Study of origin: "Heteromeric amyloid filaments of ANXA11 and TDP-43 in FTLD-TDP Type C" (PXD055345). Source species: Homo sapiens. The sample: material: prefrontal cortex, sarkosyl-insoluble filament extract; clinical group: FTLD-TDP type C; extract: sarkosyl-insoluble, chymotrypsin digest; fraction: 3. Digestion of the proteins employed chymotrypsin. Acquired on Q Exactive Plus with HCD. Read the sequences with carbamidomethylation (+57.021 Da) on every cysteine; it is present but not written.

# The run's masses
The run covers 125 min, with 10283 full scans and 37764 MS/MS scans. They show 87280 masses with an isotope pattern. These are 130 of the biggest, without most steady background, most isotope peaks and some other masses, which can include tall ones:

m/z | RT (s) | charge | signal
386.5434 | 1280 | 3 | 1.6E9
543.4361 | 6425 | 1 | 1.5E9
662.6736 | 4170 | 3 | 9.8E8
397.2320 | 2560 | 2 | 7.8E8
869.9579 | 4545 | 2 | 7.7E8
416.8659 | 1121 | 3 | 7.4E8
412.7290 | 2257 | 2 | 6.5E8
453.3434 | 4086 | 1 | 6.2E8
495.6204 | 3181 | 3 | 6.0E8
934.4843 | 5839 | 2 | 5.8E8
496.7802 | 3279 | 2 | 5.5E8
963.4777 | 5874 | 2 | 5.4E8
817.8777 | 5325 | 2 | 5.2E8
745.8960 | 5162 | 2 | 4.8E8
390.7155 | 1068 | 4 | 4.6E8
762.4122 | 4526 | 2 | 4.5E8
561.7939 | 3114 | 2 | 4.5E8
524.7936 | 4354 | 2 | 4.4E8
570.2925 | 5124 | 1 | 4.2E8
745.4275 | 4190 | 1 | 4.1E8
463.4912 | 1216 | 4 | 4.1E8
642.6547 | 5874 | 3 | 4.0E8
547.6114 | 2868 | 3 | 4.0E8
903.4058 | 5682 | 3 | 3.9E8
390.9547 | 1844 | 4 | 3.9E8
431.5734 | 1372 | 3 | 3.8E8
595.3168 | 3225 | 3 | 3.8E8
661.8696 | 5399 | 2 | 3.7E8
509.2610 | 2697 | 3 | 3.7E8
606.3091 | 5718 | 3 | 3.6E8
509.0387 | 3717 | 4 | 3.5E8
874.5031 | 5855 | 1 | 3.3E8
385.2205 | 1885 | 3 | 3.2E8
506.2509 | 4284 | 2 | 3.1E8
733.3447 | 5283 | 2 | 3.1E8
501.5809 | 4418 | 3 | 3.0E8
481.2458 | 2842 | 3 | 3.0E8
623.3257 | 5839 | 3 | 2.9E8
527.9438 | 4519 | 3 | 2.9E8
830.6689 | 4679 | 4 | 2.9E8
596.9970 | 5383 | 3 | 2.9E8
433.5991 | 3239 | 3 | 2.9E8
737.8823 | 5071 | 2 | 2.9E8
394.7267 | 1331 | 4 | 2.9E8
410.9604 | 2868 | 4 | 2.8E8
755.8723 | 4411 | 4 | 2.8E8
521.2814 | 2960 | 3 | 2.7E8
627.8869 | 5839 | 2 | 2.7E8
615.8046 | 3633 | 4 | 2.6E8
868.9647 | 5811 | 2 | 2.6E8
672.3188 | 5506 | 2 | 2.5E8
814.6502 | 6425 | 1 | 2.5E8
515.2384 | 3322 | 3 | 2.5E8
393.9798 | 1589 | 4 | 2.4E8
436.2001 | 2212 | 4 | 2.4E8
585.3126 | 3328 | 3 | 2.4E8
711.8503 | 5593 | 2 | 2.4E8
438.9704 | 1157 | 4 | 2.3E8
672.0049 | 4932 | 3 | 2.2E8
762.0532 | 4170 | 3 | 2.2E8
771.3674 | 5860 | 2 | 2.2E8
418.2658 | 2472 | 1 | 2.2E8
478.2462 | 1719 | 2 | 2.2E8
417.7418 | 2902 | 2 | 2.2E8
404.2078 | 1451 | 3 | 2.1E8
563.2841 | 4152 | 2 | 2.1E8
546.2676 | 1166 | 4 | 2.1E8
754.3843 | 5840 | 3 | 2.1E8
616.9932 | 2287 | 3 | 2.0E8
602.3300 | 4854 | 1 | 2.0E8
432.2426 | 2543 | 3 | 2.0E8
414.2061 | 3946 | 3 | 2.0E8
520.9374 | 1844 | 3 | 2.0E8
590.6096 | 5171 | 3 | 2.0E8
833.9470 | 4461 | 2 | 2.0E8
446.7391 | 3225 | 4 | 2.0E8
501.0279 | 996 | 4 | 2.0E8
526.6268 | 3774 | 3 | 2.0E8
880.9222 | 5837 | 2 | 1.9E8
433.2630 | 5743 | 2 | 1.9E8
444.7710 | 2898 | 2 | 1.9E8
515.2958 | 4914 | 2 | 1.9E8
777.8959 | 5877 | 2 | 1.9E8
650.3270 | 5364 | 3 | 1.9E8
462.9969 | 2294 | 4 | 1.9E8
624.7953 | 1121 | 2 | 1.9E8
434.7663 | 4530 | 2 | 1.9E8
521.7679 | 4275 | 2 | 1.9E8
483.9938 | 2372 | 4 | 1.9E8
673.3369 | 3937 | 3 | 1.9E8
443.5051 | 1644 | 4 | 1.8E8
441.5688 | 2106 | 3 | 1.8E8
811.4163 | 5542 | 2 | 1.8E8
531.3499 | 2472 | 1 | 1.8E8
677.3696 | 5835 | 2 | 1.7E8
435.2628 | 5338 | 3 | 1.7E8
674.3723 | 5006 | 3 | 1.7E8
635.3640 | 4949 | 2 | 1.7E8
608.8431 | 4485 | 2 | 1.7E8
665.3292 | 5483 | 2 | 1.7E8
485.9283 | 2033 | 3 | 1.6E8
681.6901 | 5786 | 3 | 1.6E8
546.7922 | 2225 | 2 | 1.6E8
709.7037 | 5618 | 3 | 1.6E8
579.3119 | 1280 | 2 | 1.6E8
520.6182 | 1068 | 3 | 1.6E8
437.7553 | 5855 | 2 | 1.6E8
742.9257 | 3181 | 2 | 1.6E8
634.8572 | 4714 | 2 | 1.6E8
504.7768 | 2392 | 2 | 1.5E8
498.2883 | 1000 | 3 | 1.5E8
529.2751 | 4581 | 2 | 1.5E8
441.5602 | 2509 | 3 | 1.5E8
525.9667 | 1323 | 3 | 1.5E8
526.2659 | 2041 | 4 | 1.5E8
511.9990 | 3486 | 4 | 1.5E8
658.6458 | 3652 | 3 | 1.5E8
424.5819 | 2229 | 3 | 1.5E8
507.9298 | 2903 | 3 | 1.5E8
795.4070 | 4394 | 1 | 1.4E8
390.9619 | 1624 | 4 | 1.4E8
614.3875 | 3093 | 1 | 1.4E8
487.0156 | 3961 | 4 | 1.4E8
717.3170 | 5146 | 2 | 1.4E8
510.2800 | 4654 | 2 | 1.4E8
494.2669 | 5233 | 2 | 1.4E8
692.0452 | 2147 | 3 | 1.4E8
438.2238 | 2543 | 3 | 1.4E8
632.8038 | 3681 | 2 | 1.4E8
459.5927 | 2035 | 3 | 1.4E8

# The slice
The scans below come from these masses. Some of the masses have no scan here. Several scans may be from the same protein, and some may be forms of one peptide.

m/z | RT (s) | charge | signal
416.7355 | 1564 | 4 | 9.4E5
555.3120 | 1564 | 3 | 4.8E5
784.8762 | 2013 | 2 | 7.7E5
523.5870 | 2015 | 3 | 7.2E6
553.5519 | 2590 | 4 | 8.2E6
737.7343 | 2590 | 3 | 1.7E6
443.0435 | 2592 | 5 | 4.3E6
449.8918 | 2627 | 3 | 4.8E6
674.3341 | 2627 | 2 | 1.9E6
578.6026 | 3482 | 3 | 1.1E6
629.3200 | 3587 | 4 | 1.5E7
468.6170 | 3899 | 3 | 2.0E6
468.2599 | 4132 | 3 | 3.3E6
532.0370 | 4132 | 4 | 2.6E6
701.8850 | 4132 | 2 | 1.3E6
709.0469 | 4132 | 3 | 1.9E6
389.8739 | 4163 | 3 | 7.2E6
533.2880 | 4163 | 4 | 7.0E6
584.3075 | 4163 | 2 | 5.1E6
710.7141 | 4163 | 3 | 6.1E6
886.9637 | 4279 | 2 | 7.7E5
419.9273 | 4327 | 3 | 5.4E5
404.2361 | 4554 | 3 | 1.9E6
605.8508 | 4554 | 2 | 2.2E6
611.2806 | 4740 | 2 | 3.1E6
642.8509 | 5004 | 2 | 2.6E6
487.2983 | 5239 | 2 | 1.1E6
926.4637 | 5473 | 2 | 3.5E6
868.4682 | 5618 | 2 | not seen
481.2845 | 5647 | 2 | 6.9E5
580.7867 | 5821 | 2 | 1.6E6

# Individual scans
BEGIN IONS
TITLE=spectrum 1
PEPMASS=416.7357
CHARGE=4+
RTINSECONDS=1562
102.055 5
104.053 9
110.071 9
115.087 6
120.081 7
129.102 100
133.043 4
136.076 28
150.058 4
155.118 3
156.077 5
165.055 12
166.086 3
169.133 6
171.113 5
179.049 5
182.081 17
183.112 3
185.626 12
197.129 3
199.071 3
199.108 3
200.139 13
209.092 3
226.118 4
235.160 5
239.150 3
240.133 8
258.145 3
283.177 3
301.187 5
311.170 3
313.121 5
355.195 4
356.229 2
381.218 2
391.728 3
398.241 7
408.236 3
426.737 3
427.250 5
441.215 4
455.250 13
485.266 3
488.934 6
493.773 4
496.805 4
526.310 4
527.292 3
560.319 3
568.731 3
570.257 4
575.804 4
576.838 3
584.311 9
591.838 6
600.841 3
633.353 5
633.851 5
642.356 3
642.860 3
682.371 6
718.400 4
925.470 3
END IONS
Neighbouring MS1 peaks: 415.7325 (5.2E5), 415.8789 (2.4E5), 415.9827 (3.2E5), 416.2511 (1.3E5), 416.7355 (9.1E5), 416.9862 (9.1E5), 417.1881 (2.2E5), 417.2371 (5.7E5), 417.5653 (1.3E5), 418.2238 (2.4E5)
Assignments:
182.08,y1
313.12,y2
441.22,y3
570.26,y4
925.47,y7
527.29,y8++
584.31,y9++
633.85,y10++
682.37,y11++
455.25,y11+++
488.93,y12+++
200.14,b2
301.19,b3
398.24,b4
575.80,y9-NH3++
183.11,b2-NH3
283.18,b3-H2O
311.17,int. PVN
356.23,int. KNI
102.06,E immonium
104.05,M immonium
136.08,Y immonium
Likeliest peptide: AKTPVNKKNIEKMY [99%]
Source protein: DNA-dependent protein kinase catalytic subunit (PRKDC, P78527)

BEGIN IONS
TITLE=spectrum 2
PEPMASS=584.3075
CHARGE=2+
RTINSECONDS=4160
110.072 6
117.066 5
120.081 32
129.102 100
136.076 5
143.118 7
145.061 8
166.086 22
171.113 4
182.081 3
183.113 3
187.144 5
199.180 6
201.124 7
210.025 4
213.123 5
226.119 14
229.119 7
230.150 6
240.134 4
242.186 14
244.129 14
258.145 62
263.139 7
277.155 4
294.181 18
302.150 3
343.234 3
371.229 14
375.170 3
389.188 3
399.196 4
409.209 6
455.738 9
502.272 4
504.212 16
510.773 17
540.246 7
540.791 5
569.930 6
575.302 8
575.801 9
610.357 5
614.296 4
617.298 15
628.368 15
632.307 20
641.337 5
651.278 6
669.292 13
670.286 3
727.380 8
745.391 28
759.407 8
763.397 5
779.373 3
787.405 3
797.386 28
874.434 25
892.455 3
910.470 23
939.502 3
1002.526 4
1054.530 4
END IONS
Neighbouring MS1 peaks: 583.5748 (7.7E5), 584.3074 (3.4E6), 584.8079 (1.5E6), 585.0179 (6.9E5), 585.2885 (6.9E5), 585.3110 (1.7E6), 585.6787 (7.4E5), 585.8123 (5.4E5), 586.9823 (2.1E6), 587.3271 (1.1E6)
Assignments:
166.09,y1
294.18,y2
409.21,y3
540.25,y4
669.29,y5
797.39,y6
399.20,y6++
910.47,y7
455.74,y7++
540.79,y9++
145.06,b2
258.15,b3
371.23,b4
628.37,b6
759.41,b7
874.43,b8
1002.53,b9
277.16,y2-NH3
651.28,y5-H2O
779.37,y6-H2O
892.46,y7-H2O
240.13,b3-H2O
610.36,b6-H2O
117.07,a2
230.15,a3
343.23,a4
575.30,precursor-H2O++
143.12,int. GI-CO
171.11,int. GI
242.19,int. LK
244.13,int. DK
375.17,int. MDK
389.19,int. KEM
502.27,int. LKEM
504.21,int. KEMD
120.08,F immonium
575.80,precursor-H2O++ 13C
Likeliest peptide: SGILKEMDKF [99%]
Source protein: DNA-dependent protein kinase catalytic subunit (PRKDC, P78527)

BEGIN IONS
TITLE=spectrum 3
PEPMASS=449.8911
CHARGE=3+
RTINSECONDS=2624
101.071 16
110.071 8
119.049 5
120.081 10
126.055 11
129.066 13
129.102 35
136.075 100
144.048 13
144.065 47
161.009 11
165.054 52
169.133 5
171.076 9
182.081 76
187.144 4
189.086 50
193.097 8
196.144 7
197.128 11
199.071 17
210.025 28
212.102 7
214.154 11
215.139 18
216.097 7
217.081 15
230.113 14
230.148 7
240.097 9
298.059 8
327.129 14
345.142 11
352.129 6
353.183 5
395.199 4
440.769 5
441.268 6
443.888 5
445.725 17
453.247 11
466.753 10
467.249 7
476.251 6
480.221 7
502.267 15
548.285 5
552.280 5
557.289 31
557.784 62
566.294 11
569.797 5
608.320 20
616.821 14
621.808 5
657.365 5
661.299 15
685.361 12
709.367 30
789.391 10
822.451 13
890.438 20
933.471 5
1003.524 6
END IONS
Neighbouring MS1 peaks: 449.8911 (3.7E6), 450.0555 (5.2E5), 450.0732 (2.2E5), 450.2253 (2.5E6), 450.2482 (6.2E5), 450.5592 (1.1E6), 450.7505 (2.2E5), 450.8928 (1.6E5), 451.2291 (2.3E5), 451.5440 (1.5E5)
Assignments:
182.08,y1
661.30,y5
789.39,y6
395.20,y6++
890.44,y7
445.73,y7++
566.29,y9++
616.82,y10++
217.08,b2
345.14,b3
1003.52,b9
502.27,b9++
557.29,y9-H2O++
557.78,y9-NH3++
199.07,b2-H2O
327.13,b3-H2O
189.09,a2
443.89,precursor-H2O+++
187.14,int. IT-CO
197.13,int. IT-H2O
212.10,int. TQ-H2O
215.14,int. IT
230.11,int. TQ
230.15,int. TK
352.13,int. MGY
101.07,Q immonium
136.08,Y immonium
Likeliest peptide: DTQITKKMGYY [99%]
Source protein: DNA-dependent protein kinase catalytic subunit (PRKDC, P78527)

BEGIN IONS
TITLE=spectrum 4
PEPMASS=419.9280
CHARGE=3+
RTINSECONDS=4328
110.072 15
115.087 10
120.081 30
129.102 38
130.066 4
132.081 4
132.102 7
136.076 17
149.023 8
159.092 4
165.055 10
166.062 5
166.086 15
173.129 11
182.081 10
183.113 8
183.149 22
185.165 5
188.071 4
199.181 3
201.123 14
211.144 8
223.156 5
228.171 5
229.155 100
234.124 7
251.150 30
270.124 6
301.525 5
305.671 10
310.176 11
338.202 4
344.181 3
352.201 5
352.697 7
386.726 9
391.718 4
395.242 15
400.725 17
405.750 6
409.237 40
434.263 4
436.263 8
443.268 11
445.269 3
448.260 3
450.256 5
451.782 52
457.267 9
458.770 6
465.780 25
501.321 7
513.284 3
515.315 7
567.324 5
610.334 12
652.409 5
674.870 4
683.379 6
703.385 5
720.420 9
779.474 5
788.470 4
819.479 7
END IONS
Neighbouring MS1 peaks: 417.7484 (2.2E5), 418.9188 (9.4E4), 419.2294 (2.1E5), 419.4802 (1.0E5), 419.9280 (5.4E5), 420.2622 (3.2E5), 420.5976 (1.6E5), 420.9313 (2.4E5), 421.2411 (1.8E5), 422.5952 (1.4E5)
Assignments:
132.10,y1
229.16,y2
652.41,y6
251.15,b2
436.26,b4
720.42,b7
409.24,b8++
465.78,b9++
515.32,b10++
211.14,y2-H2O
703.39,b7-NH3
352.20,b7-NH3++
400.73,b8-NH3++
457.27,b9-NH3++
223.16,a2
110.07,H immonium
Likeliest peptide: LHGKLGNPIVPL [99%]
Source protein: DNA-dependent protein kinase catalytic subunit (PRKDC, P78527)

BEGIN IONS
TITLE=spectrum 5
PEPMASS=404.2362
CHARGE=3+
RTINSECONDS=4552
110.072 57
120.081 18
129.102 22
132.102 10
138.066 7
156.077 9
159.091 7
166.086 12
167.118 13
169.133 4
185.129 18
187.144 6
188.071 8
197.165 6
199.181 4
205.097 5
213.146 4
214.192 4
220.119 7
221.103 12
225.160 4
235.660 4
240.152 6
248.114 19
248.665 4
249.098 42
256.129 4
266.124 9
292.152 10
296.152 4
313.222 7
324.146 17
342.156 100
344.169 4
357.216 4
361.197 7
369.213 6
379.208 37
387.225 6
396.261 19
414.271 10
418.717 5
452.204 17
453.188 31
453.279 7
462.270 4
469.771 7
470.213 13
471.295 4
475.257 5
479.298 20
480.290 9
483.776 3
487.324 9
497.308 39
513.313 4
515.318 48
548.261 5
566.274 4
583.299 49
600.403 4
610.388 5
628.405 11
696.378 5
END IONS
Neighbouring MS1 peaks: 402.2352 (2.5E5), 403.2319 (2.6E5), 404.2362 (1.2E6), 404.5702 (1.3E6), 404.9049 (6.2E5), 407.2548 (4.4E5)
Assignments:
205.10,y1
342.16,y2
470.21,y3
583.30,y4
292.15,y4++
696.38,y5
313.22,b3
414.27,b4
515.32,b5
628.41,b6
324.15,y2-H2O
452.20,y3-H2O
453.19,y3-NH3
566.27,y4-NH3
225.16,b2-NH3
396.26,b4-H2O
497.31,b5-H2O
610.39,b6-H2O
214.19,a2
487.32,a5
600.40,a6
185.13,int. LA
266.12,int. QH
379.21,int. LQH
387.23,int. LATT
110.07,H immonium
159.09,W immonium
Likeliest peptide: KLATTILQHW [99%]
Source protein: DNA-dependent protein kinase catalytic subunit (PRKDC, P78527)

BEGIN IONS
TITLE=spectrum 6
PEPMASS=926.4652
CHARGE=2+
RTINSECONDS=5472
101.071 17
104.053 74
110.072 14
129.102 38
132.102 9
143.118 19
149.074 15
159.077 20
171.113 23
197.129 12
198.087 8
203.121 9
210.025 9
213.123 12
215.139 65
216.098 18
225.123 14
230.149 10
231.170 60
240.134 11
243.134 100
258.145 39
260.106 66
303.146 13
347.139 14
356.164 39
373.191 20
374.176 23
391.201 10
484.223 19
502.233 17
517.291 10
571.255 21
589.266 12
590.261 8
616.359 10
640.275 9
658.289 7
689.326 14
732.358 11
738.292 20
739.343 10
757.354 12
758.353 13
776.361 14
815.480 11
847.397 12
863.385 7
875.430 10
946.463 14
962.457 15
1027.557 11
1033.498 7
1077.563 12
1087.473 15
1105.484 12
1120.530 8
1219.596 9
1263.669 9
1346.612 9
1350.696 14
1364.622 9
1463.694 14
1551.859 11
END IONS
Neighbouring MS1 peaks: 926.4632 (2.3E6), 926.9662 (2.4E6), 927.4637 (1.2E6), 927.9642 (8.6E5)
Assignments:
132.10,y1
231.17,y2
1077.56,y10
1263.67,y12
1350.70,y13
243.13,b2
374.18,b3
502.23,b4
589.27,b5
1105.48,b10
1364.62,b12
1463.69,b13
225.12,b2-H2O
356.16,b3-H2O
484.22,b4-H2O
571.26,b5-H2O
658.29,b6-H2O
757.35,b7-H2O
1087.47,b10-H2O
1346.61,b12-H2O
215.14,a2
143.12,int. AV-CO
159.08,int. SA
171.11,int. AV
198.09,int. QS-H2O
216.10,int. QS
230.15,int. TK
240.13,int. VSA-H2O
258.15,int. VSA
260.11,int. MQ
347.14,int. MQS
373.19,int. LMQ
101.07,Q immonium
104.05,M immonium
Likeliest peptide: ELMQSSVDNTKMVSAVL [99%]
Source protein: DNA-dependent protein kinase catalytic subunit (PRKDC, P78527)

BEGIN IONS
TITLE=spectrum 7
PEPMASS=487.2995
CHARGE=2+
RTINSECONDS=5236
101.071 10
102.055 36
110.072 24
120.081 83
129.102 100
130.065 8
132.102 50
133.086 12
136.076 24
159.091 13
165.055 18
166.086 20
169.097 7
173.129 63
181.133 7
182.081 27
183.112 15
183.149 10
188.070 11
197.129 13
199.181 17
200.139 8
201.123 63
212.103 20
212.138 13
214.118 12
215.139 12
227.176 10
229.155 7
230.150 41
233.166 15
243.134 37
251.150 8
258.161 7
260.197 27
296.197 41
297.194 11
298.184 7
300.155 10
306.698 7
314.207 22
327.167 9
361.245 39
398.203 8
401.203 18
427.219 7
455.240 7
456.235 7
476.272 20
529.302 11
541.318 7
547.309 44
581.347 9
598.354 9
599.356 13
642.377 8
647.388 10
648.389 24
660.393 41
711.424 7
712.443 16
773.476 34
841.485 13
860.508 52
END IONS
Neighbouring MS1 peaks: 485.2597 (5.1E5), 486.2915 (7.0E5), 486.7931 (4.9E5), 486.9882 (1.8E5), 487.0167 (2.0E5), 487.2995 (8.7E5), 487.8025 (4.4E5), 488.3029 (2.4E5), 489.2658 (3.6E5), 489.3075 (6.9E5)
Assignments:
132.10,y1
260.20,y2
361.25,y3
476.27,y4
547.31,y5
660.39,y6
773.48,y7
860.51,y8
201.12,b2
314.21,b3
529.30,y5-H2O
642.38,y6-H2O
183.11,b2-H2O
296.20,b3-H2O
173.13,a2
300.16,int. LAD
401.20,int. LADT
Likeliest peptide: ISLLADTKL [99%]
Source protein: DNA-dependent protein kinase catalytic subunit (PRKDC, P78527)

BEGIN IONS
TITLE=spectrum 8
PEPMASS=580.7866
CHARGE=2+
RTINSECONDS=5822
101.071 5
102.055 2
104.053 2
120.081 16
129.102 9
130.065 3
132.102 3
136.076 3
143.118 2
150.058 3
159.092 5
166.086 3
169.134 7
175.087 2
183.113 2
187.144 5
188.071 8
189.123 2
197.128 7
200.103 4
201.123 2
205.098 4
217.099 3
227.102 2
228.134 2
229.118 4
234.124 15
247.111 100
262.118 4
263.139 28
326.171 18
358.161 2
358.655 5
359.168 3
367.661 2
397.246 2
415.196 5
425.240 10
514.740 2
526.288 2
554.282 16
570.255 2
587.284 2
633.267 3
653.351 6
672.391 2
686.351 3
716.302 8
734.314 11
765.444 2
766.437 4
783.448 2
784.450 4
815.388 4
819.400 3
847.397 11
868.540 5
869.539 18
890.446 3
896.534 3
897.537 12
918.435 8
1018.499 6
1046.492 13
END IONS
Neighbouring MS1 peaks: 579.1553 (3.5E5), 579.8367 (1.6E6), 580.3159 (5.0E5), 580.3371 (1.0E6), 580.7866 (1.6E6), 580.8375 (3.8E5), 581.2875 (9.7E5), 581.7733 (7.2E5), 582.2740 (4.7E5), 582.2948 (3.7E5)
Assignments:
150.06,y1
247.11,y2
262.12,b2
359.17,b3
587.28,b5
686.35,b6
815.39,b7
570.26,b5-NH3
234.12,a2
326.17,int. PVE
358.16,int. EVE
425.24,int. PVEV
554.28,int. PVEVE
653.35,int. PVEVEV
102.06,E immonium
104.05,M immonium
120.08,F immonium
Likeliest peptide: NFPVEVEVPM [99%]
Source protein: DNA-dependent protein kinase catalytic subunit (PRKDC, P78527)

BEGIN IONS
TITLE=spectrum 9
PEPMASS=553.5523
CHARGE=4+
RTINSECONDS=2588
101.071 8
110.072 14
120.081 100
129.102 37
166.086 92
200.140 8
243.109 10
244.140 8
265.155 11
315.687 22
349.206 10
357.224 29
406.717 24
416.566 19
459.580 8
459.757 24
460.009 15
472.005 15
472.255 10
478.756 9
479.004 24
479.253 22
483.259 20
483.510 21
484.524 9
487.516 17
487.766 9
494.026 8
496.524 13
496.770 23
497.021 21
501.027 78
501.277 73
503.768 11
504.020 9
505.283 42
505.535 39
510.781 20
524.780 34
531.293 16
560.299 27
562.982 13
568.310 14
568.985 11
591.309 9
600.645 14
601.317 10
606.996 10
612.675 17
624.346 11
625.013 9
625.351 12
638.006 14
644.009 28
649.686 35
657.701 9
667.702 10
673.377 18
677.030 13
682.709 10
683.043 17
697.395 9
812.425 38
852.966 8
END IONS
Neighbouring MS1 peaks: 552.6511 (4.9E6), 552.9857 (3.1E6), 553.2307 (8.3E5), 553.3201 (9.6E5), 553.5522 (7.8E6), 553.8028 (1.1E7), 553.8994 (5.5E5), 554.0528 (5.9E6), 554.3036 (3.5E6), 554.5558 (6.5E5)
Assignments:
166.09,y1
265.16,y2
244.14,b2
357.22,b3
697.40,b6
349.21,b6++
812.43,b7
406.72,b7++
524.78,b9++
560.30,b10++
624.35,b11++
416.57,b11+++
459.58,b12+++
531.29,b14+++
852.97,b15++
568.99,b15+++
607.00,b16+++
649.69,b17+++
682.71,b18+++
101.07,Q immonium
110.07,H immonium
120.08,F immonium
683.04,b18+++ 13C
Likeliest peptide: SRLPKDDVHAKESKINQVF [99%]
Source protein: DNA-dependent protein kinase catalytic subunit (PRKDC, P78527)

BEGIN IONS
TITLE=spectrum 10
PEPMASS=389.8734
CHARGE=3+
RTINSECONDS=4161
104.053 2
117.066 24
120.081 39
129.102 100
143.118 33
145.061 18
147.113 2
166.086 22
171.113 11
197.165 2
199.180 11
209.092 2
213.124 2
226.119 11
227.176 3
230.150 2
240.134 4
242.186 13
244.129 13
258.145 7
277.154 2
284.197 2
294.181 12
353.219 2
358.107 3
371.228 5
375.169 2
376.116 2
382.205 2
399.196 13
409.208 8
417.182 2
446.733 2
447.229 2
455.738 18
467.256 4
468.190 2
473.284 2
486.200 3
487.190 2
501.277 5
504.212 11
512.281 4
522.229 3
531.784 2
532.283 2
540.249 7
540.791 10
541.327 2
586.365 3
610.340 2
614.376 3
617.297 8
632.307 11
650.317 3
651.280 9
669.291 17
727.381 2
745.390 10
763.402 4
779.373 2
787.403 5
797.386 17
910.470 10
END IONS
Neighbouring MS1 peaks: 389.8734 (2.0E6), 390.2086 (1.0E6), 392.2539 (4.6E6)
The same neutral mass as scan 2, at another charge and at about the same time. The peaks in common include that scan's y3, y4, y5, y6, y6++, y7, y7++ and y9++.
Assignments:
166.09,y1
294.18,y2
409.21,y3
540.25,y4
669.29,y5
797.39,y6
399.20,y6++
910.47,y7
455.74,y7++
512.28,y8++
540.79,y9++
145.06,b2
258.15,b3
371.23,b4
277.15,y2-NH3
651.28,y5-H2O
779.37,y6-H2O
446.73,y7-H2O++
447.23,y7-NH3++
531.78,y9-H2O++
532.28,y9-NH3++
240.13,b3-H2O
353.22,b4-H2O
117.07,a2
230.15,a3
143.12,int. GI-CO
171.11,int. GI
199.18,int. IL-CO
227.18,int. IL
242.19,int. LK
244.13,int. DK
284.20,int. GIL
358.11,int. EMD-H2O
375.17,int. MDK
376.12,int. EMD
504.21,int. KEMD
104.05,M immonium
120.08,F immonium
Likeliest peptide: SGILKEMDKF [99%]
Source protein: DNA-dependent protein kinase catalytic subunit (PRKDC, P78527)

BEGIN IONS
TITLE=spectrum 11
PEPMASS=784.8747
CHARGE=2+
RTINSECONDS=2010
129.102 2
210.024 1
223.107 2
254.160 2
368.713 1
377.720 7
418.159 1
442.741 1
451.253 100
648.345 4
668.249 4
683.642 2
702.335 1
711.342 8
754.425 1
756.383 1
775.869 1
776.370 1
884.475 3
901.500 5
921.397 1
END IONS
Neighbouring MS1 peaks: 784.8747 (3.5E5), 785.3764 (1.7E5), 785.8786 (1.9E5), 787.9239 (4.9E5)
Assignments:
648.35,y6
901.50,y8
451.25,y8++
668.25,b6
921.40,b8
702.34,b13++
884.48,y8-NH3
442.74,y8-NH3++
223.11,a2
775.87,precursor-H2O++
254.16,int. PR
418.16,int. SSQD
776.37,precursor-H2O++ 13C
Likeliest peptide: SYSSQDPRPATGRF [60%]; or other [40%]
Source protein: DNA-dependent protein kinase catalytic subunit (PRKDC, P78527), if the peptide is right

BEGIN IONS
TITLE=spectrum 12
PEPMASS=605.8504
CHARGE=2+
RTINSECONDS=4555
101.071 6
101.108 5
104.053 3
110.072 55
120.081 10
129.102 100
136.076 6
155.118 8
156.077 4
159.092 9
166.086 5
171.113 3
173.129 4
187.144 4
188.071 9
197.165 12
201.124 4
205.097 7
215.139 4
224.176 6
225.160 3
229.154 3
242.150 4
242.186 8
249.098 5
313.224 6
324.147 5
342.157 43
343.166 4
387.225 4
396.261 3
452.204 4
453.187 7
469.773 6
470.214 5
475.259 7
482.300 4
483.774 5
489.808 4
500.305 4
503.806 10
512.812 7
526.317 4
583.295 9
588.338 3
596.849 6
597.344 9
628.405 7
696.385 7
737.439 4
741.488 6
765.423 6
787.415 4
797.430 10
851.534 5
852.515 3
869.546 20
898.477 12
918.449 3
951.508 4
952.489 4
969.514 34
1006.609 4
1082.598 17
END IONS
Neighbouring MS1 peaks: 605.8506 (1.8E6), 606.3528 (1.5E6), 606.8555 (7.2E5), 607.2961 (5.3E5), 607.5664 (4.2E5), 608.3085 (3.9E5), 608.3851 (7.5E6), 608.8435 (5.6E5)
The same neutral mass as scan 5, in a different charge state and at about the same time. The peaks in common include scan 5's b3, b6, y1, y2, y3, y4 and y5.
Assignments:
205.10,y1
342.16,y2
470.21,y3
583.30,y4
696.39,y5
797.43,y6
898.48,y7
969.51,y8
1082.60,y9
242.19,b2
313.22,b3
628.41,b6
741.49,b7
869.55,b8
1006.61,b9
503.81,b9++
324.15,y2-H2O
452.20,y3-H2O
453.19,y3-NH3
951.51,y8-H2O
952.49,y8-NH3
224.18,b2-H2O
225.16,b2-NH3
396.26,b4-H2O
851.53,b8-H2O
852.52,b8-NH3
101.11,a1
596.85,precursor-H2O++
187.14,int. TI-CO
215.14,int. TI
242.15,int. LQ
387.23,int. LATT
101.07,Q immonium
110.07,H immonium
159.09,W immonium
Likeliest peptide: KLATTILQHW [99%]
Source protein: DNA-dependent protein kinase catalytic subunit (PRKDC, P78527)

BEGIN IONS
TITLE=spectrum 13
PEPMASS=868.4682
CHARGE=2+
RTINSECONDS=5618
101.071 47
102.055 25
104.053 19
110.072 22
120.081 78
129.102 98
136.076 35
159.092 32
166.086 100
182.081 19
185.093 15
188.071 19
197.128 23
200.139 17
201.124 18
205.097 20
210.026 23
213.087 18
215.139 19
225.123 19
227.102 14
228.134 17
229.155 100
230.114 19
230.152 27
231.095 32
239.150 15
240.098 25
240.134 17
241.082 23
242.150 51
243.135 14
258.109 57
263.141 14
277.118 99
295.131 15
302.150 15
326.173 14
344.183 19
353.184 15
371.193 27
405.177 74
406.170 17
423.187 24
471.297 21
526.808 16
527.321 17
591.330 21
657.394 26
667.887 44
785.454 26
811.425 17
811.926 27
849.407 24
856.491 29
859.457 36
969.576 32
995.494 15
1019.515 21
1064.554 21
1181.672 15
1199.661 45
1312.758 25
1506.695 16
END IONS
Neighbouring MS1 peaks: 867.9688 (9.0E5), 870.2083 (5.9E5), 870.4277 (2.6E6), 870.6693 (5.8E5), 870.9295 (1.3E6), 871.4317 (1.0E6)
Assignments:
166.09,y1
295.13,y2
423.19,y3
230.15,b2
471.30,b4
657.39,b6
785.45,b7
856.49,b8
969.58,b9
1199.66,b11
1312.76,b12
277.12,y2-H2O
405.18,y3-H2O
526.81,b10-H2O++
1181.67,b11-H2O
591.33,b11-H2O++
859.46,precursor-NH3++
326.17,int. LTE-H2O
344.18,int. LTE
353.18,int. EIQ-H2O
371.19,int. EIQ
101.07,Q immonium
102.06,E immonium
120.08,F immonium
Likeliest peptide: TKLQSVQALTEIQEF selected as M+1 [99%]
Source protein: DNA-dependent protein kinase catalytic subunit (PRKDC, P78527)

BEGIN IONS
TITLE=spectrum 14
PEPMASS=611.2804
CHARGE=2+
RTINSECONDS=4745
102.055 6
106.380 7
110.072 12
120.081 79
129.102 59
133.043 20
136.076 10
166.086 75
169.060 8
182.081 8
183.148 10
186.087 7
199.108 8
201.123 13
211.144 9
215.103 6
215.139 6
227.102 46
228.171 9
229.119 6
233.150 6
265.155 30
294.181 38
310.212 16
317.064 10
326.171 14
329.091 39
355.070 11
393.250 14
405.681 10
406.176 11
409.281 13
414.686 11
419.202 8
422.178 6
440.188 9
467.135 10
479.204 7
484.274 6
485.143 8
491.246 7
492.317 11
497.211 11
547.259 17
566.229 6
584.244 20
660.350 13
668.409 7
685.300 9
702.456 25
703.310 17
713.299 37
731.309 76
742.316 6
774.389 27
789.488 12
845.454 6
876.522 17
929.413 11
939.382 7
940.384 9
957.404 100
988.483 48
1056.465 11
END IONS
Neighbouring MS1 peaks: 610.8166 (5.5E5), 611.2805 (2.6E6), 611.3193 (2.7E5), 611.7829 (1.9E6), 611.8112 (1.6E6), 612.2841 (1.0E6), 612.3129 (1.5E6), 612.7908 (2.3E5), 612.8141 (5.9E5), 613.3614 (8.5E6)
Assignments:
166.09,y1
265.16,y2
491.25,y4
440.19,b4
497.21,b5
584.24,b6
731.31,b7
414.69,b8++
957.40,b9
479.20,b9++
1056.47,b10
422.18,b4-H2O
566.23,b6-H2O
713.30,b7-H2O
405.68,b8-H2O++
406.18,b8-NH3++
939.38,b9-H2O
940.38,b9-NH3
703.31,a7
929.41,a9
199.11,int. PE-CO
201.12,int. EV-CO
227.10,int. PE
229.12,int. EV
326.17,int. PEV
102.06,E immonium
110.07,H immonium
120.08,F immonium
Likeliest peptide: NTSHGSFPEVF [99%]
Source protein: DNA-dependent protein kinase catalytic subunit (PRKDC, P78527)

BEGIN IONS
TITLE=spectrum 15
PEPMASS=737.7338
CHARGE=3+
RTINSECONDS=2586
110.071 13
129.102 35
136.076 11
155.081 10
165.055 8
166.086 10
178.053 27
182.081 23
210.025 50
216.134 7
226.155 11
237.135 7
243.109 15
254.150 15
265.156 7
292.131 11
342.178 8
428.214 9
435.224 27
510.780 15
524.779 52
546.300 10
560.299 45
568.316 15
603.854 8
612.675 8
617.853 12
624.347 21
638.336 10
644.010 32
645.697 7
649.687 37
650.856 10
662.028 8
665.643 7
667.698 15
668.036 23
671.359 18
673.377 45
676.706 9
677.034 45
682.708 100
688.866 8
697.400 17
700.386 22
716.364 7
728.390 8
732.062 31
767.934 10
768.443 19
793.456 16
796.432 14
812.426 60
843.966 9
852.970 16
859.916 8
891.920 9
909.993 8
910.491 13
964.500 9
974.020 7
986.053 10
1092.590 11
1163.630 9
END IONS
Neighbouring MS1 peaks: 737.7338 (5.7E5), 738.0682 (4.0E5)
Same neutral mass as scan 9, at another charge and at about the same time. Recurring here: scan 9's b6, b7, b9++, b10++, b11++, b15++, y1 and y2.
Assignments:
166.09,y1
265.16,y2
964.50,y8
1092.59,y9
1163.63,y10
650.86,y11++
700.39,y12++
697.40,b6
812.43,b7
524.78,b9++
560.30,b10++
624.35,b11++
688.87,b12++
796.43,b14++
852.97,b15++
909.99,b16++
974.02,b17++
843.97,b15-H2O++
732.06,precursor-NH3+++
342.18,int. NQV
110.07,H immonium
910.49,b16++ 13C
Likeliest peptide: SRLPKDDVHAKESKINQVF [99%]
Source protein: DNA-dependent protein kinase catalytic subunit (PRKDC, P78527)

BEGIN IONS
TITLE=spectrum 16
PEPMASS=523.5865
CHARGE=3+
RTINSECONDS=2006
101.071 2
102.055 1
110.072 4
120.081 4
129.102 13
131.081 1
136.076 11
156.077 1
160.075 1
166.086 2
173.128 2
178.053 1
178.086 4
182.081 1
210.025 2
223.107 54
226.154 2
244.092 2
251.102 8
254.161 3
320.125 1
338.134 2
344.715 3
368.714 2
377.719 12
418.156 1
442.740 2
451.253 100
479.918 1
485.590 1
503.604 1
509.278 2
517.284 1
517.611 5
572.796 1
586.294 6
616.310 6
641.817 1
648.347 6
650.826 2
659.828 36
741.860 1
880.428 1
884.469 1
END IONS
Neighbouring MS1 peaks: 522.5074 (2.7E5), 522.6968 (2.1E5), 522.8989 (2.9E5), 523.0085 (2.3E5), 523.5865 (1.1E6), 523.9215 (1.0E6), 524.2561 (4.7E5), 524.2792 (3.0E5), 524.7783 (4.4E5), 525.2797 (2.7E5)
Assignments:
166.09,y1
648.35,y6
451.25,y8++
572.80,y10++
616.31,y11++
659.83,y12++
251.10,b2
338.13,b3
884.47,y8-NH3
442.74,y8-NH3++
650.83,y12-H2O++
320.13,b3-H2O
223.11,a2
244.09,int. QD
254.16,int. PR
418.16,int. SSQD
101.07,Q immonium
120.08,F immonium
136.08,Y immonium
Likeliest peptide: SYSSQDPRPATGRF [90%]
Source protein: DNA-dependent protein kinase catalytic subunit (PRKDC, P78527)

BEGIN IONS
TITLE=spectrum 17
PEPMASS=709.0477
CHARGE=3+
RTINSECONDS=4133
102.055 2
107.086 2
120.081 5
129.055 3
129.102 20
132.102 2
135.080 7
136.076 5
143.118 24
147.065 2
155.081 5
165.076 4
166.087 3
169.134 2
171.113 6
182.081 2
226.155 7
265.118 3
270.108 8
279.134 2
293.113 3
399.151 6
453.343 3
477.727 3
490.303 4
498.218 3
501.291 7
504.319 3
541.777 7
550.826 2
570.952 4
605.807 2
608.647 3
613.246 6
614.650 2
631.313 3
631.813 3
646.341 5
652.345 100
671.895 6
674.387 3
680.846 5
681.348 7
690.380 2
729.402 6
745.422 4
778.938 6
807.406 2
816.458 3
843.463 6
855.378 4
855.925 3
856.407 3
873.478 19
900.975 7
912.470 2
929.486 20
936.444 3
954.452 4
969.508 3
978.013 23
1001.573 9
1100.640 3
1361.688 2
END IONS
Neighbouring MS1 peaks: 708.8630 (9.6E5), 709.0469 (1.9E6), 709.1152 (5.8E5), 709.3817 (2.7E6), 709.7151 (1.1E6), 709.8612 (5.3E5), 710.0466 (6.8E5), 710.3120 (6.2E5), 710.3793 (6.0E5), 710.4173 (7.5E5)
Assignments:
132.10,y1
674.39,y6
745.42,y7
816.46,y8
873.48,y9
1001.57,y10
501.29,y10++
1100.64,y11
550.83,y11++
671.90,y13++
729.40,y14++
778.94,y15++
843.46,y16++
900.98,y17++
929.49,y18++
978.01,y19++
652.35,y19+++
171.11,b2
969.51,y19-NH3++
646.34,b13-H2O++
143.12,a2
270.11,int. PGD
399.15,int. PGDE
498.22,int. PGDEV
613.25,int. PGDEVD
102.06,E immonium
Likeliest peptide: GLPGDEVDNKVKGAAGRTDLL [99%]
Source protein: DNA-dependent protein kinase catalytic subunit (PRKDC, P78527)

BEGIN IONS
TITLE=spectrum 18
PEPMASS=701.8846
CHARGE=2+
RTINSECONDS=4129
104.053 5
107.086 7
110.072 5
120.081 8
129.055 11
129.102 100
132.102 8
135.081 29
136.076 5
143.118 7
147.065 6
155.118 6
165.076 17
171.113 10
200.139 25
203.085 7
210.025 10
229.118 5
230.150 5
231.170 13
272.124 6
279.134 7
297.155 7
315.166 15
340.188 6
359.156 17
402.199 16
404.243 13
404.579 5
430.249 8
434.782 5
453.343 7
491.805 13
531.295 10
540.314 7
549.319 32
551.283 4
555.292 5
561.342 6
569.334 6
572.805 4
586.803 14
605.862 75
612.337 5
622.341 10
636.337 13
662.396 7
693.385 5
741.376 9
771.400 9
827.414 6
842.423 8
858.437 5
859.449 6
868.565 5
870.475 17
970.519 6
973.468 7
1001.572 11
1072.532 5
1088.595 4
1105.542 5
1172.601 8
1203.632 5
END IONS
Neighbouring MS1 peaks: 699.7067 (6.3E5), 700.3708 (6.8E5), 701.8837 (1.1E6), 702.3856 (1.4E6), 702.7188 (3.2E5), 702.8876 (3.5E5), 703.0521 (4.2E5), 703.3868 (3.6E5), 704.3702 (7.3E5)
Assignments:
132.10,y1
231.17,y2
561.34,y5
662.40,y6
1001.57,y9
1088.60,y10
1203.63,y11
200.14,b2
315.17,b3
402.20,b4
612.34,b6
741.38,b7
842.42,b8
970.52,b9
551.28,b10++
1172.60,b11
586.80,b11++
636.34,b12++
297.16,b3-H2O
340.19,int. PLE
430.25,int. KMAV
104.05,M immonium
Likeliest peptide: AKDSPLETKMAVL [99%]
Source protein: DNA-dependent protein kinase catalytic subunit (PRKDC, P78527)

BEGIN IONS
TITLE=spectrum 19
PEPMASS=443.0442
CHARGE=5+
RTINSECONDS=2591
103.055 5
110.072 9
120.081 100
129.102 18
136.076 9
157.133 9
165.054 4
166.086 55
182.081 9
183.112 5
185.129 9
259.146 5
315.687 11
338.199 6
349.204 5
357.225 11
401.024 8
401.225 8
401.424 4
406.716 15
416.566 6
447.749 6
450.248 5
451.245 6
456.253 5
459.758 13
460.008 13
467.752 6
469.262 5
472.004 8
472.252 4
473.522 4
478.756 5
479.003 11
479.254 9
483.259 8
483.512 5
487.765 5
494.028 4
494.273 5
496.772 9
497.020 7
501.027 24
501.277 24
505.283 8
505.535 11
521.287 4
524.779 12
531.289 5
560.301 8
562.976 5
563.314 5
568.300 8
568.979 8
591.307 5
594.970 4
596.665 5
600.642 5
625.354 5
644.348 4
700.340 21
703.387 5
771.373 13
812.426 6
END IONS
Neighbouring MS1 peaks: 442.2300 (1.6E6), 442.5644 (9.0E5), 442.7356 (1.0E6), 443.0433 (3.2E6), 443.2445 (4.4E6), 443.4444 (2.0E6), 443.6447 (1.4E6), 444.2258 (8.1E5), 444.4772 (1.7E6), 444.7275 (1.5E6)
Same neutral mass as scan 9, in a different charge state and at about the same time. Shared peaks include that scan's b7, b7++, b9++, b10++, b11+++, b14+++, b15+++ and y1.
Assignments:
166.09,y1
357.23,b3
349.20,b6++
812.43,b7
406.72,b7++
456.25,b8++
524.78,b9++
560.30,b10++
416.57,b11+++
531.29,b14+++
568.98,b15+++
110.07,H immonium
120.08,F immonium
Likeliest peptide: SRLPKDDVHAKESKINQVF [99%]
Source protein: DNA-dependent protein kinase catalytic subunit (PRKDC, P78527)

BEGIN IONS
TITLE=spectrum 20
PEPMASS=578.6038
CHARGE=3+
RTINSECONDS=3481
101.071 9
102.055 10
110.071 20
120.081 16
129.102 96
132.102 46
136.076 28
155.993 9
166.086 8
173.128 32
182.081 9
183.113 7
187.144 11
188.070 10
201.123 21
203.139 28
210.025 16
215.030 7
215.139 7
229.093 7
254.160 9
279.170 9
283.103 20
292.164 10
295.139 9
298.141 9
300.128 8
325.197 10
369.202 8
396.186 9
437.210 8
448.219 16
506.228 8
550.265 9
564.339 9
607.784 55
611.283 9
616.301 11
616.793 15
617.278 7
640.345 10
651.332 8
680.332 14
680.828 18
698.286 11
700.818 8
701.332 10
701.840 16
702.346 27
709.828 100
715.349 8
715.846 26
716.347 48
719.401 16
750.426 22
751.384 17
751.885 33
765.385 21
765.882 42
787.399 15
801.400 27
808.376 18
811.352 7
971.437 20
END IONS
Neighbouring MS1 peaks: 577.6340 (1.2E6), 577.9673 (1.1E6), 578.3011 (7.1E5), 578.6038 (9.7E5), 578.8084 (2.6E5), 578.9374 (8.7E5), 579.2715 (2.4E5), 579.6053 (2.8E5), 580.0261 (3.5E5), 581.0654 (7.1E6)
Assignments:
448.22,y3
611.28,y4
709.83,y11++
201.12,b2
640.35,b6
369.20,b7++
700.82,y11-H2O++
183.11,b2-H2O
298.14,b3-H2O
173.13,a2
325.20,int. PRA
102.06,E immonium
136.08,Y immonium
Likeliest peptide: LSDPRAPPCEYKDW [90%]
Source protein: DNA-dependent protein kinase catalytic subunit (PRKDC, P78527)

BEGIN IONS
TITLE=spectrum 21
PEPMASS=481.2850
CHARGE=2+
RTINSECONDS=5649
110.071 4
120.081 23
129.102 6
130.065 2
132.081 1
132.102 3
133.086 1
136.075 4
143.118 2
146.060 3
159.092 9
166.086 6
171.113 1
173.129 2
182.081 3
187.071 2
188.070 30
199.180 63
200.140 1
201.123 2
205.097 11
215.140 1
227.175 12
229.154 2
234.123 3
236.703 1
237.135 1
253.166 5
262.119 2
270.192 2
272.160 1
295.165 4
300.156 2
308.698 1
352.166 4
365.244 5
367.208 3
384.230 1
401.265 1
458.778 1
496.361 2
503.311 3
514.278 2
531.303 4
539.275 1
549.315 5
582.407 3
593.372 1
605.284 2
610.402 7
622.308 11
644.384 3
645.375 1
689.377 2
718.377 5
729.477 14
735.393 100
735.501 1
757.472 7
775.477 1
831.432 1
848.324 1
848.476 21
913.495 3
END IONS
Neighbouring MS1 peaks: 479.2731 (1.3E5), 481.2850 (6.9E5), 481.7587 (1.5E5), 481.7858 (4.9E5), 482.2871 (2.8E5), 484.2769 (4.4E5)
Assignments:
205.10,y1
352.17,y2
622.31,y4
735.39,y5
848.48,y6
227.18,b2
496.36,b4
610.40,b5
757.47,b6
605.28,y4-NH3
593.37,b5-NH3
199.18,a2
582.41,a5
729.48,a6
234.12,int. NF-CO
262.12,int. NF
270.19,int. IR
531.30,int. IRNF
120.08,F immonium
159.09,W immonium
Likeliest peptide: LIIRNFW [99%]
Source protein: DNA-dependent protein kinase catalytic subunit (PRKDC, P78527)

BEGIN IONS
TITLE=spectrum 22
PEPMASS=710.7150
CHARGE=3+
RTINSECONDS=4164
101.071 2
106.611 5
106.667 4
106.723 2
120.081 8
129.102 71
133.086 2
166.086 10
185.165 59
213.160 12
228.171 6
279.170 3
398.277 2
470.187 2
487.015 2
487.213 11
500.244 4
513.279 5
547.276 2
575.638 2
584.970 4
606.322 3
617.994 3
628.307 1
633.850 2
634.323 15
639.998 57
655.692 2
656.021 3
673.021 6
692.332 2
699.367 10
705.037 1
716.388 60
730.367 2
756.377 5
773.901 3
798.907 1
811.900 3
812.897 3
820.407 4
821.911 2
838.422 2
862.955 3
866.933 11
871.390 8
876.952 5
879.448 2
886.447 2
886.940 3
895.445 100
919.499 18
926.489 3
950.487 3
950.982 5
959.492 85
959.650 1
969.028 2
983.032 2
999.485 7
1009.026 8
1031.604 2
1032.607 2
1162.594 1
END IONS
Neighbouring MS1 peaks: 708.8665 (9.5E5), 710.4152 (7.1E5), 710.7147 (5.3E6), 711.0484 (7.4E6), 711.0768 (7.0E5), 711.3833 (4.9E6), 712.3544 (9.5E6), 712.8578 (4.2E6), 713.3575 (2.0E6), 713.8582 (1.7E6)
Assignments:
166.09,y1
279.17,y2
919.50,y7
1162.59,y9
716.39,y11++
773.90,y12++
838.42,y13++
866.93,y14++
895.45,y15++
959.49,y16++
640.00,y16+++
1009.03,y17++
673.02,y17+++
213.16,b2
398.28,b4
699.37,b7
606.32,b11++
926.49,b16++
983.03,b17++
886.45,y15-H2O++
886.94,y15-NH3++
950.49,y16-H2O++
950.98,y16-NH3++
185.17,a2
705.04,precursor-NH3+++
228.17,int. VK
513.28,int. DLRQ
101.07,Q immonium
120.08,F immonium
Likeliest peptide: LVKGGEDLRQDQRVEQLF [99%]
Source protein: DNA-dependent protein kinase catalytic subunit (PRKDC, P78527)

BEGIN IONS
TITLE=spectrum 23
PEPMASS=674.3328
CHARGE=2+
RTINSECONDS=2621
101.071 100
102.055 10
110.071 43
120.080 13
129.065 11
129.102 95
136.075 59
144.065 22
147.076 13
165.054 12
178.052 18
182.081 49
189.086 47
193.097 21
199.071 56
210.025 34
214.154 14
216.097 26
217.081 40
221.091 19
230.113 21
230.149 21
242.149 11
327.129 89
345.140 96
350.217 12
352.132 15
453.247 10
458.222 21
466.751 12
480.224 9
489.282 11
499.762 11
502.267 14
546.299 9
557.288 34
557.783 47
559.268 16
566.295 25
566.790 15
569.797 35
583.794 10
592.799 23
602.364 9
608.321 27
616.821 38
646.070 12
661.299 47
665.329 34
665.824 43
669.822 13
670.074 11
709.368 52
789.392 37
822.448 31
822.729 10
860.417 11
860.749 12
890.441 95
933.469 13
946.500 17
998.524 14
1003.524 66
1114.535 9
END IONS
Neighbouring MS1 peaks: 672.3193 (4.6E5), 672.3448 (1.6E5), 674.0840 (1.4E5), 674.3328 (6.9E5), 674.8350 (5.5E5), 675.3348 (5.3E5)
The same neutral mass as scan 3, at another charge and at about the same time. Shared peaks include scan 3's b9, b9++, y1, y5, y6, y7, y9++ and y10++.
Assignments:
182.08,y1
661.30,y5
789.39,y6
890.44,y7
566.30,y9++
616.82,y10++
217.08,b2
345.14,b3
458.22,b4
559.27,b5
946.50,b8
1003.52,b9
502.27,b9++
583.79,b10++
557.29,y9-H2O++
557.78,y9-NH3++
199.07,b2-H2O
327.13,b3-H2O
189.09,a2
665.33,precursor-H2O++
665.82,precursor-NH3++
193.10,int. GY-CO
214.15,int. QI-CO
221.09,int. GY
230.11,int. TQ
230.15,int. TK
242.15,int. QI
352.13,int. MGY
480.22,int. KMGY
489.28,int. TKKM
101.07,Q immonium
136.08,Y immonium
Likeliest peptide: DTQITKKMGYY [99%]
Source protein: DNA-dependent protein kinase catalytic subunit (PRKDC, P78527)

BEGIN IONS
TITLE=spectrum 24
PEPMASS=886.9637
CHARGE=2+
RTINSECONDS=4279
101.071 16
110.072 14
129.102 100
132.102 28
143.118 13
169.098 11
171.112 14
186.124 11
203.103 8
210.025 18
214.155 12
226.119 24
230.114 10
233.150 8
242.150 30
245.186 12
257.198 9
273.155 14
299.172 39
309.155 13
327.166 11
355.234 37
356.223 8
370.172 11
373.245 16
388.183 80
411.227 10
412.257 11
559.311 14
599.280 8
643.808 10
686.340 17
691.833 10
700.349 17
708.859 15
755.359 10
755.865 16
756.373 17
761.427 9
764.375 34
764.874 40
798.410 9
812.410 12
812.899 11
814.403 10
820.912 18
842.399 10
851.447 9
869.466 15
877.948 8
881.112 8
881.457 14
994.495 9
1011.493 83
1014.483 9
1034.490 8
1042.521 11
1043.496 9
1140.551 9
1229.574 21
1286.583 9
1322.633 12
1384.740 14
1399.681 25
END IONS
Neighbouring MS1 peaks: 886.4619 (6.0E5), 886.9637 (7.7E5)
Assignments:
132.10,y1
245.19,y2
373.25,y3
1384.74,y13
273.16,b3
388.18,b4
599.28,b6
814.40,b8
1229.57,b12
1286.58,b13
643.81,b13++
1399.68,b14
700.35,b14++
764.38,b15++
820.91,b16++
355.23,y3-H2O
356.22,y3-NH3
370.17,b4-H2O
691.83,b14-NH3++
755.36,b15-H2O++
755.87,b15-NH3++
812.41,b16-NH3++
877.95,precursor-NH3++
299.17,int. GIQ
412.26,int. GIQL
101.07,Q immonium
756.37,b15-NH3++ 13C
764.87,b15++ 13C
Likeliest peptide: SGKDPNSKDNSVGIQLL selected as M+1 [99%]
Source protein: DNA-dependent protein kinase catalytic subunit (PRKDC, P78527)

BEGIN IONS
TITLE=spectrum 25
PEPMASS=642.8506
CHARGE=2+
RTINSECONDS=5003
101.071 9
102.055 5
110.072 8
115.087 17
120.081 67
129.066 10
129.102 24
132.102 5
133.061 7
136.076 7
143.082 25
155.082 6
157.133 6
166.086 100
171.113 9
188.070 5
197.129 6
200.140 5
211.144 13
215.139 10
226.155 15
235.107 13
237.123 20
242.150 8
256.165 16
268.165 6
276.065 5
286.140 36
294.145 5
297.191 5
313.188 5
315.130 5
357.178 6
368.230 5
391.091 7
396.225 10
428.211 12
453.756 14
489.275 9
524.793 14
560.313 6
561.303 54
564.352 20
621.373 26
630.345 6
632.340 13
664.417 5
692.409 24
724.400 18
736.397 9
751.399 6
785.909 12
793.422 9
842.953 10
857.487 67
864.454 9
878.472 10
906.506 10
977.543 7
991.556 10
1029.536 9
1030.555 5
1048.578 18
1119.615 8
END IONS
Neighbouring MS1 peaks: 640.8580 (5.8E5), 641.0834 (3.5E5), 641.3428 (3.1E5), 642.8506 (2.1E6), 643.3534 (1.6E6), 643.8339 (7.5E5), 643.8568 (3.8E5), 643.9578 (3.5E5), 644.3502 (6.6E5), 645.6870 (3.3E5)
Assignments:
166.09,y1
237.12,y2
294.15,y3
561.30,y6
632.34,y7
857.49,y9
1029.54,y11
143.08,b2
256.17,b3
313.19,b4
428.21,b5
724.40,b8
878.47,b10
991.56,b11
1048.58,b12
524.79,b12++
1119.62,b13
560.31,b13++
115.09,a2
101.07,int. GA-CO
129.07,int. GA
155.08,int. PG
171.11,int. LG
200.14,int. KA
226.16,int. PK
242.15,int. ALG
268.17,int. PGL
286.14,int. LGD
297.19,int. PKA
357.18,int. ALGD
396.23,int. PGLGA
564.35,int. PKAPGL
120.08,F immonium
Likeliest peptide: AALGDPKAPGLGAF [99%]
Source protein: DNA-dependent protein kinase catalytic subunit (PRKDC, P78527)

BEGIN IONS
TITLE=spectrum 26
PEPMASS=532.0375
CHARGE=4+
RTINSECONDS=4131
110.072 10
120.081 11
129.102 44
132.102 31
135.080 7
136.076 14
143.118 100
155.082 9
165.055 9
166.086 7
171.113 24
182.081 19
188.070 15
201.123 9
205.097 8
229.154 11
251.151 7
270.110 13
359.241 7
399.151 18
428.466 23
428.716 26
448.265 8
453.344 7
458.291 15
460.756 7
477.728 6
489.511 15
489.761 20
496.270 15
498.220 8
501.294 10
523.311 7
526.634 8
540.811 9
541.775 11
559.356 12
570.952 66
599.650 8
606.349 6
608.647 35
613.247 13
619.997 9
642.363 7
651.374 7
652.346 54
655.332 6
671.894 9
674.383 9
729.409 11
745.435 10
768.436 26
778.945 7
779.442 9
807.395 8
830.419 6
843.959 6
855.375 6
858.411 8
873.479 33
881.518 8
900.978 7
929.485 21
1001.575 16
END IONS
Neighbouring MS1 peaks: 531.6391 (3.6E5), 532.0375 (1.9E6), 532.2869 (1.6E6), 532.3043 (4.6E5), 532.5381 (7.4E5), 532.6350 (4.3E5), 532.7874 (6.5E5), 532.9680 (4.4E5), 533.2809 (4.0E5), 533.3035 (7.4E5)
The same neutral mass as scan 17, at another charge and at about the same time. Recurring here: that scan's y10, y10++, y13++, y14++, y15++, y17++, y18++ and y19+++.
Assignments:
132.10,y1
674.38,y6
873.48,y9
1001.58,y10
501.29,y10++
671.89,y13++
448.27,y13+++
729.41,y14++
778.95,y15++
900.98,y17++
929.49,y18++
620.00,y18+++
652.35,y19+++
489.51,y19++++
171.11,b2
143.12,a2
270.11,int. PGD
399.15,int. PGDE
498.22,int. PGDEV
613.25,int. PGDEVD
489.76,y19++++ 13C
779.44,y15++ 13C
Likeliest peptide: GLPGDEVDNKVKGAAGRTDLL [99%]
Source protein: DNA-dependent protein kinase catalytic subunit (PRKDC, P78527)

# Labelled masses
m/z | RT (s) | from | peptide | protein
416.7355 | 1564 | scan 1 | AKTPVNKKNIEKMY | PRKDC
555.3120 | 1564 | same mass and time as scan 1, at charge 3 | AKTPVNKKNIEKMY | PRKDC
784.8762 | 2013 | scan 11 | SYSSQDPRPATGRF (uncertain) | PRKDC, if the peptide is right
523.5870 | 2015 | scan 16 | SYSSQDPRPATGRF | PRKDC
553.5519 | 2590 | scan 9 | SRLPKDDVHAKESKINQVF | PRKDC
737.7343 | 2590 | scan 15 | SRLPKDDVHAKESKINQVF | PRKDC
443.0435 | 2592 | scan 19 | SRLPKDDVHAKESKINQVF | PRKDC
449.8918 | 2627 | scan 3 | DTQITKKMGYY | PRKDC
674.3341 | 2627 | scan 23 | DTQITKKMGYY | PRKDC
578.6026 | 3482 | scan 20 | LSDPRAPPCEYKDW | PRKDC
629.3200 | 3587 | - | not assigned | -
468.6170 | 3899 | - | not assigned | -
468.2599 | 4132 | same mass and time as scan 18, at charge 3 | AKDSPLETKMAVL | PRKDC
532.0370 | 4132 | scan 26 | GLPGDEVDNKVKGAAGRTDLL | PRKDC
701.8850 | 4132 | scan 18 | AKDSPLETKMAVL | PRKDC
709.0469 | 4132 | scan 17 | GLPGDEVDNKVKGAAGRTDLL | PRKDC
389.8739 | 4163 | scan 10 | SGILKEMDKF | PRKDC
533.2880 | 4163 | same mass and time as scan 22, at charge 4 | LVKGGEDLRQDQRVEQLF | PRKDC
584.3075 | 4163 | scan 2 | SGILKEMDKF | PRKDC
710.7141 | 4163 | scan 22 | LVKGGEDLRQDQRVEQLF | PRKDC
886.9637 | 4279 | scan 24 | SGKDPNSKDNSVGIQLL selected as M+1 | PRKDC
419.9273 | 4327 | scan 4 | LHGKLGNPIVPL | PRKDC
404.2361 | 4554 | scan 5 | KLATTILQHW | PRKDC
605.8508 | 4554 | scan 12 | KLATTILQHW | PRKDC
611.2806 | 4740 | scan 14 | NTSHGSFPEVF | PRKDC
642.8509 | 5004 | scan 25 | AALGDPKAPGLGAF | PRKDC
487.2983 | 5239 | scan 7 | ISLLADTKL | PRKDC
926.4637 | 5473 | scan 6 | ELMQSSVDNTKMVSAVL | PRKDC
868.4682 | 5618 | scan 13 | TKLQSVQALTEIQEF selected as M+1 | PRKDC
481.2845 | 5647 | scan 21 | LIIRNFW | PRKDC
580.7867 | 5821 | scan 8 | NFPVEVEVPM | PRKDC

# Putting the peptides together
- Scans 1, 2, 3, 4, 5, 6, 7, 8, 9, 10, 12, 13, 14, 15, 16, 17, 18, 19, 20, 21, 22, 23, 24, 25 and 26: 19 peptides of DNA-dependent protein kinase catalytic subunit (PRKDC, P78527). These scans cover residues 1581-1597, 1617-1626, 1634-1646, 1662-1672, 1676-1684, 1864-1874, 1882-1900, 1989-1998, 2053-2066, 2129-2140, 2261-2277, 2519-2525, 2706-2726, 2814-2823, 3127-3141, 3597-3610, 3615-3628, 3751-3768 and 3829-3842 of its 4128 residues. Scan 11 may belong here too.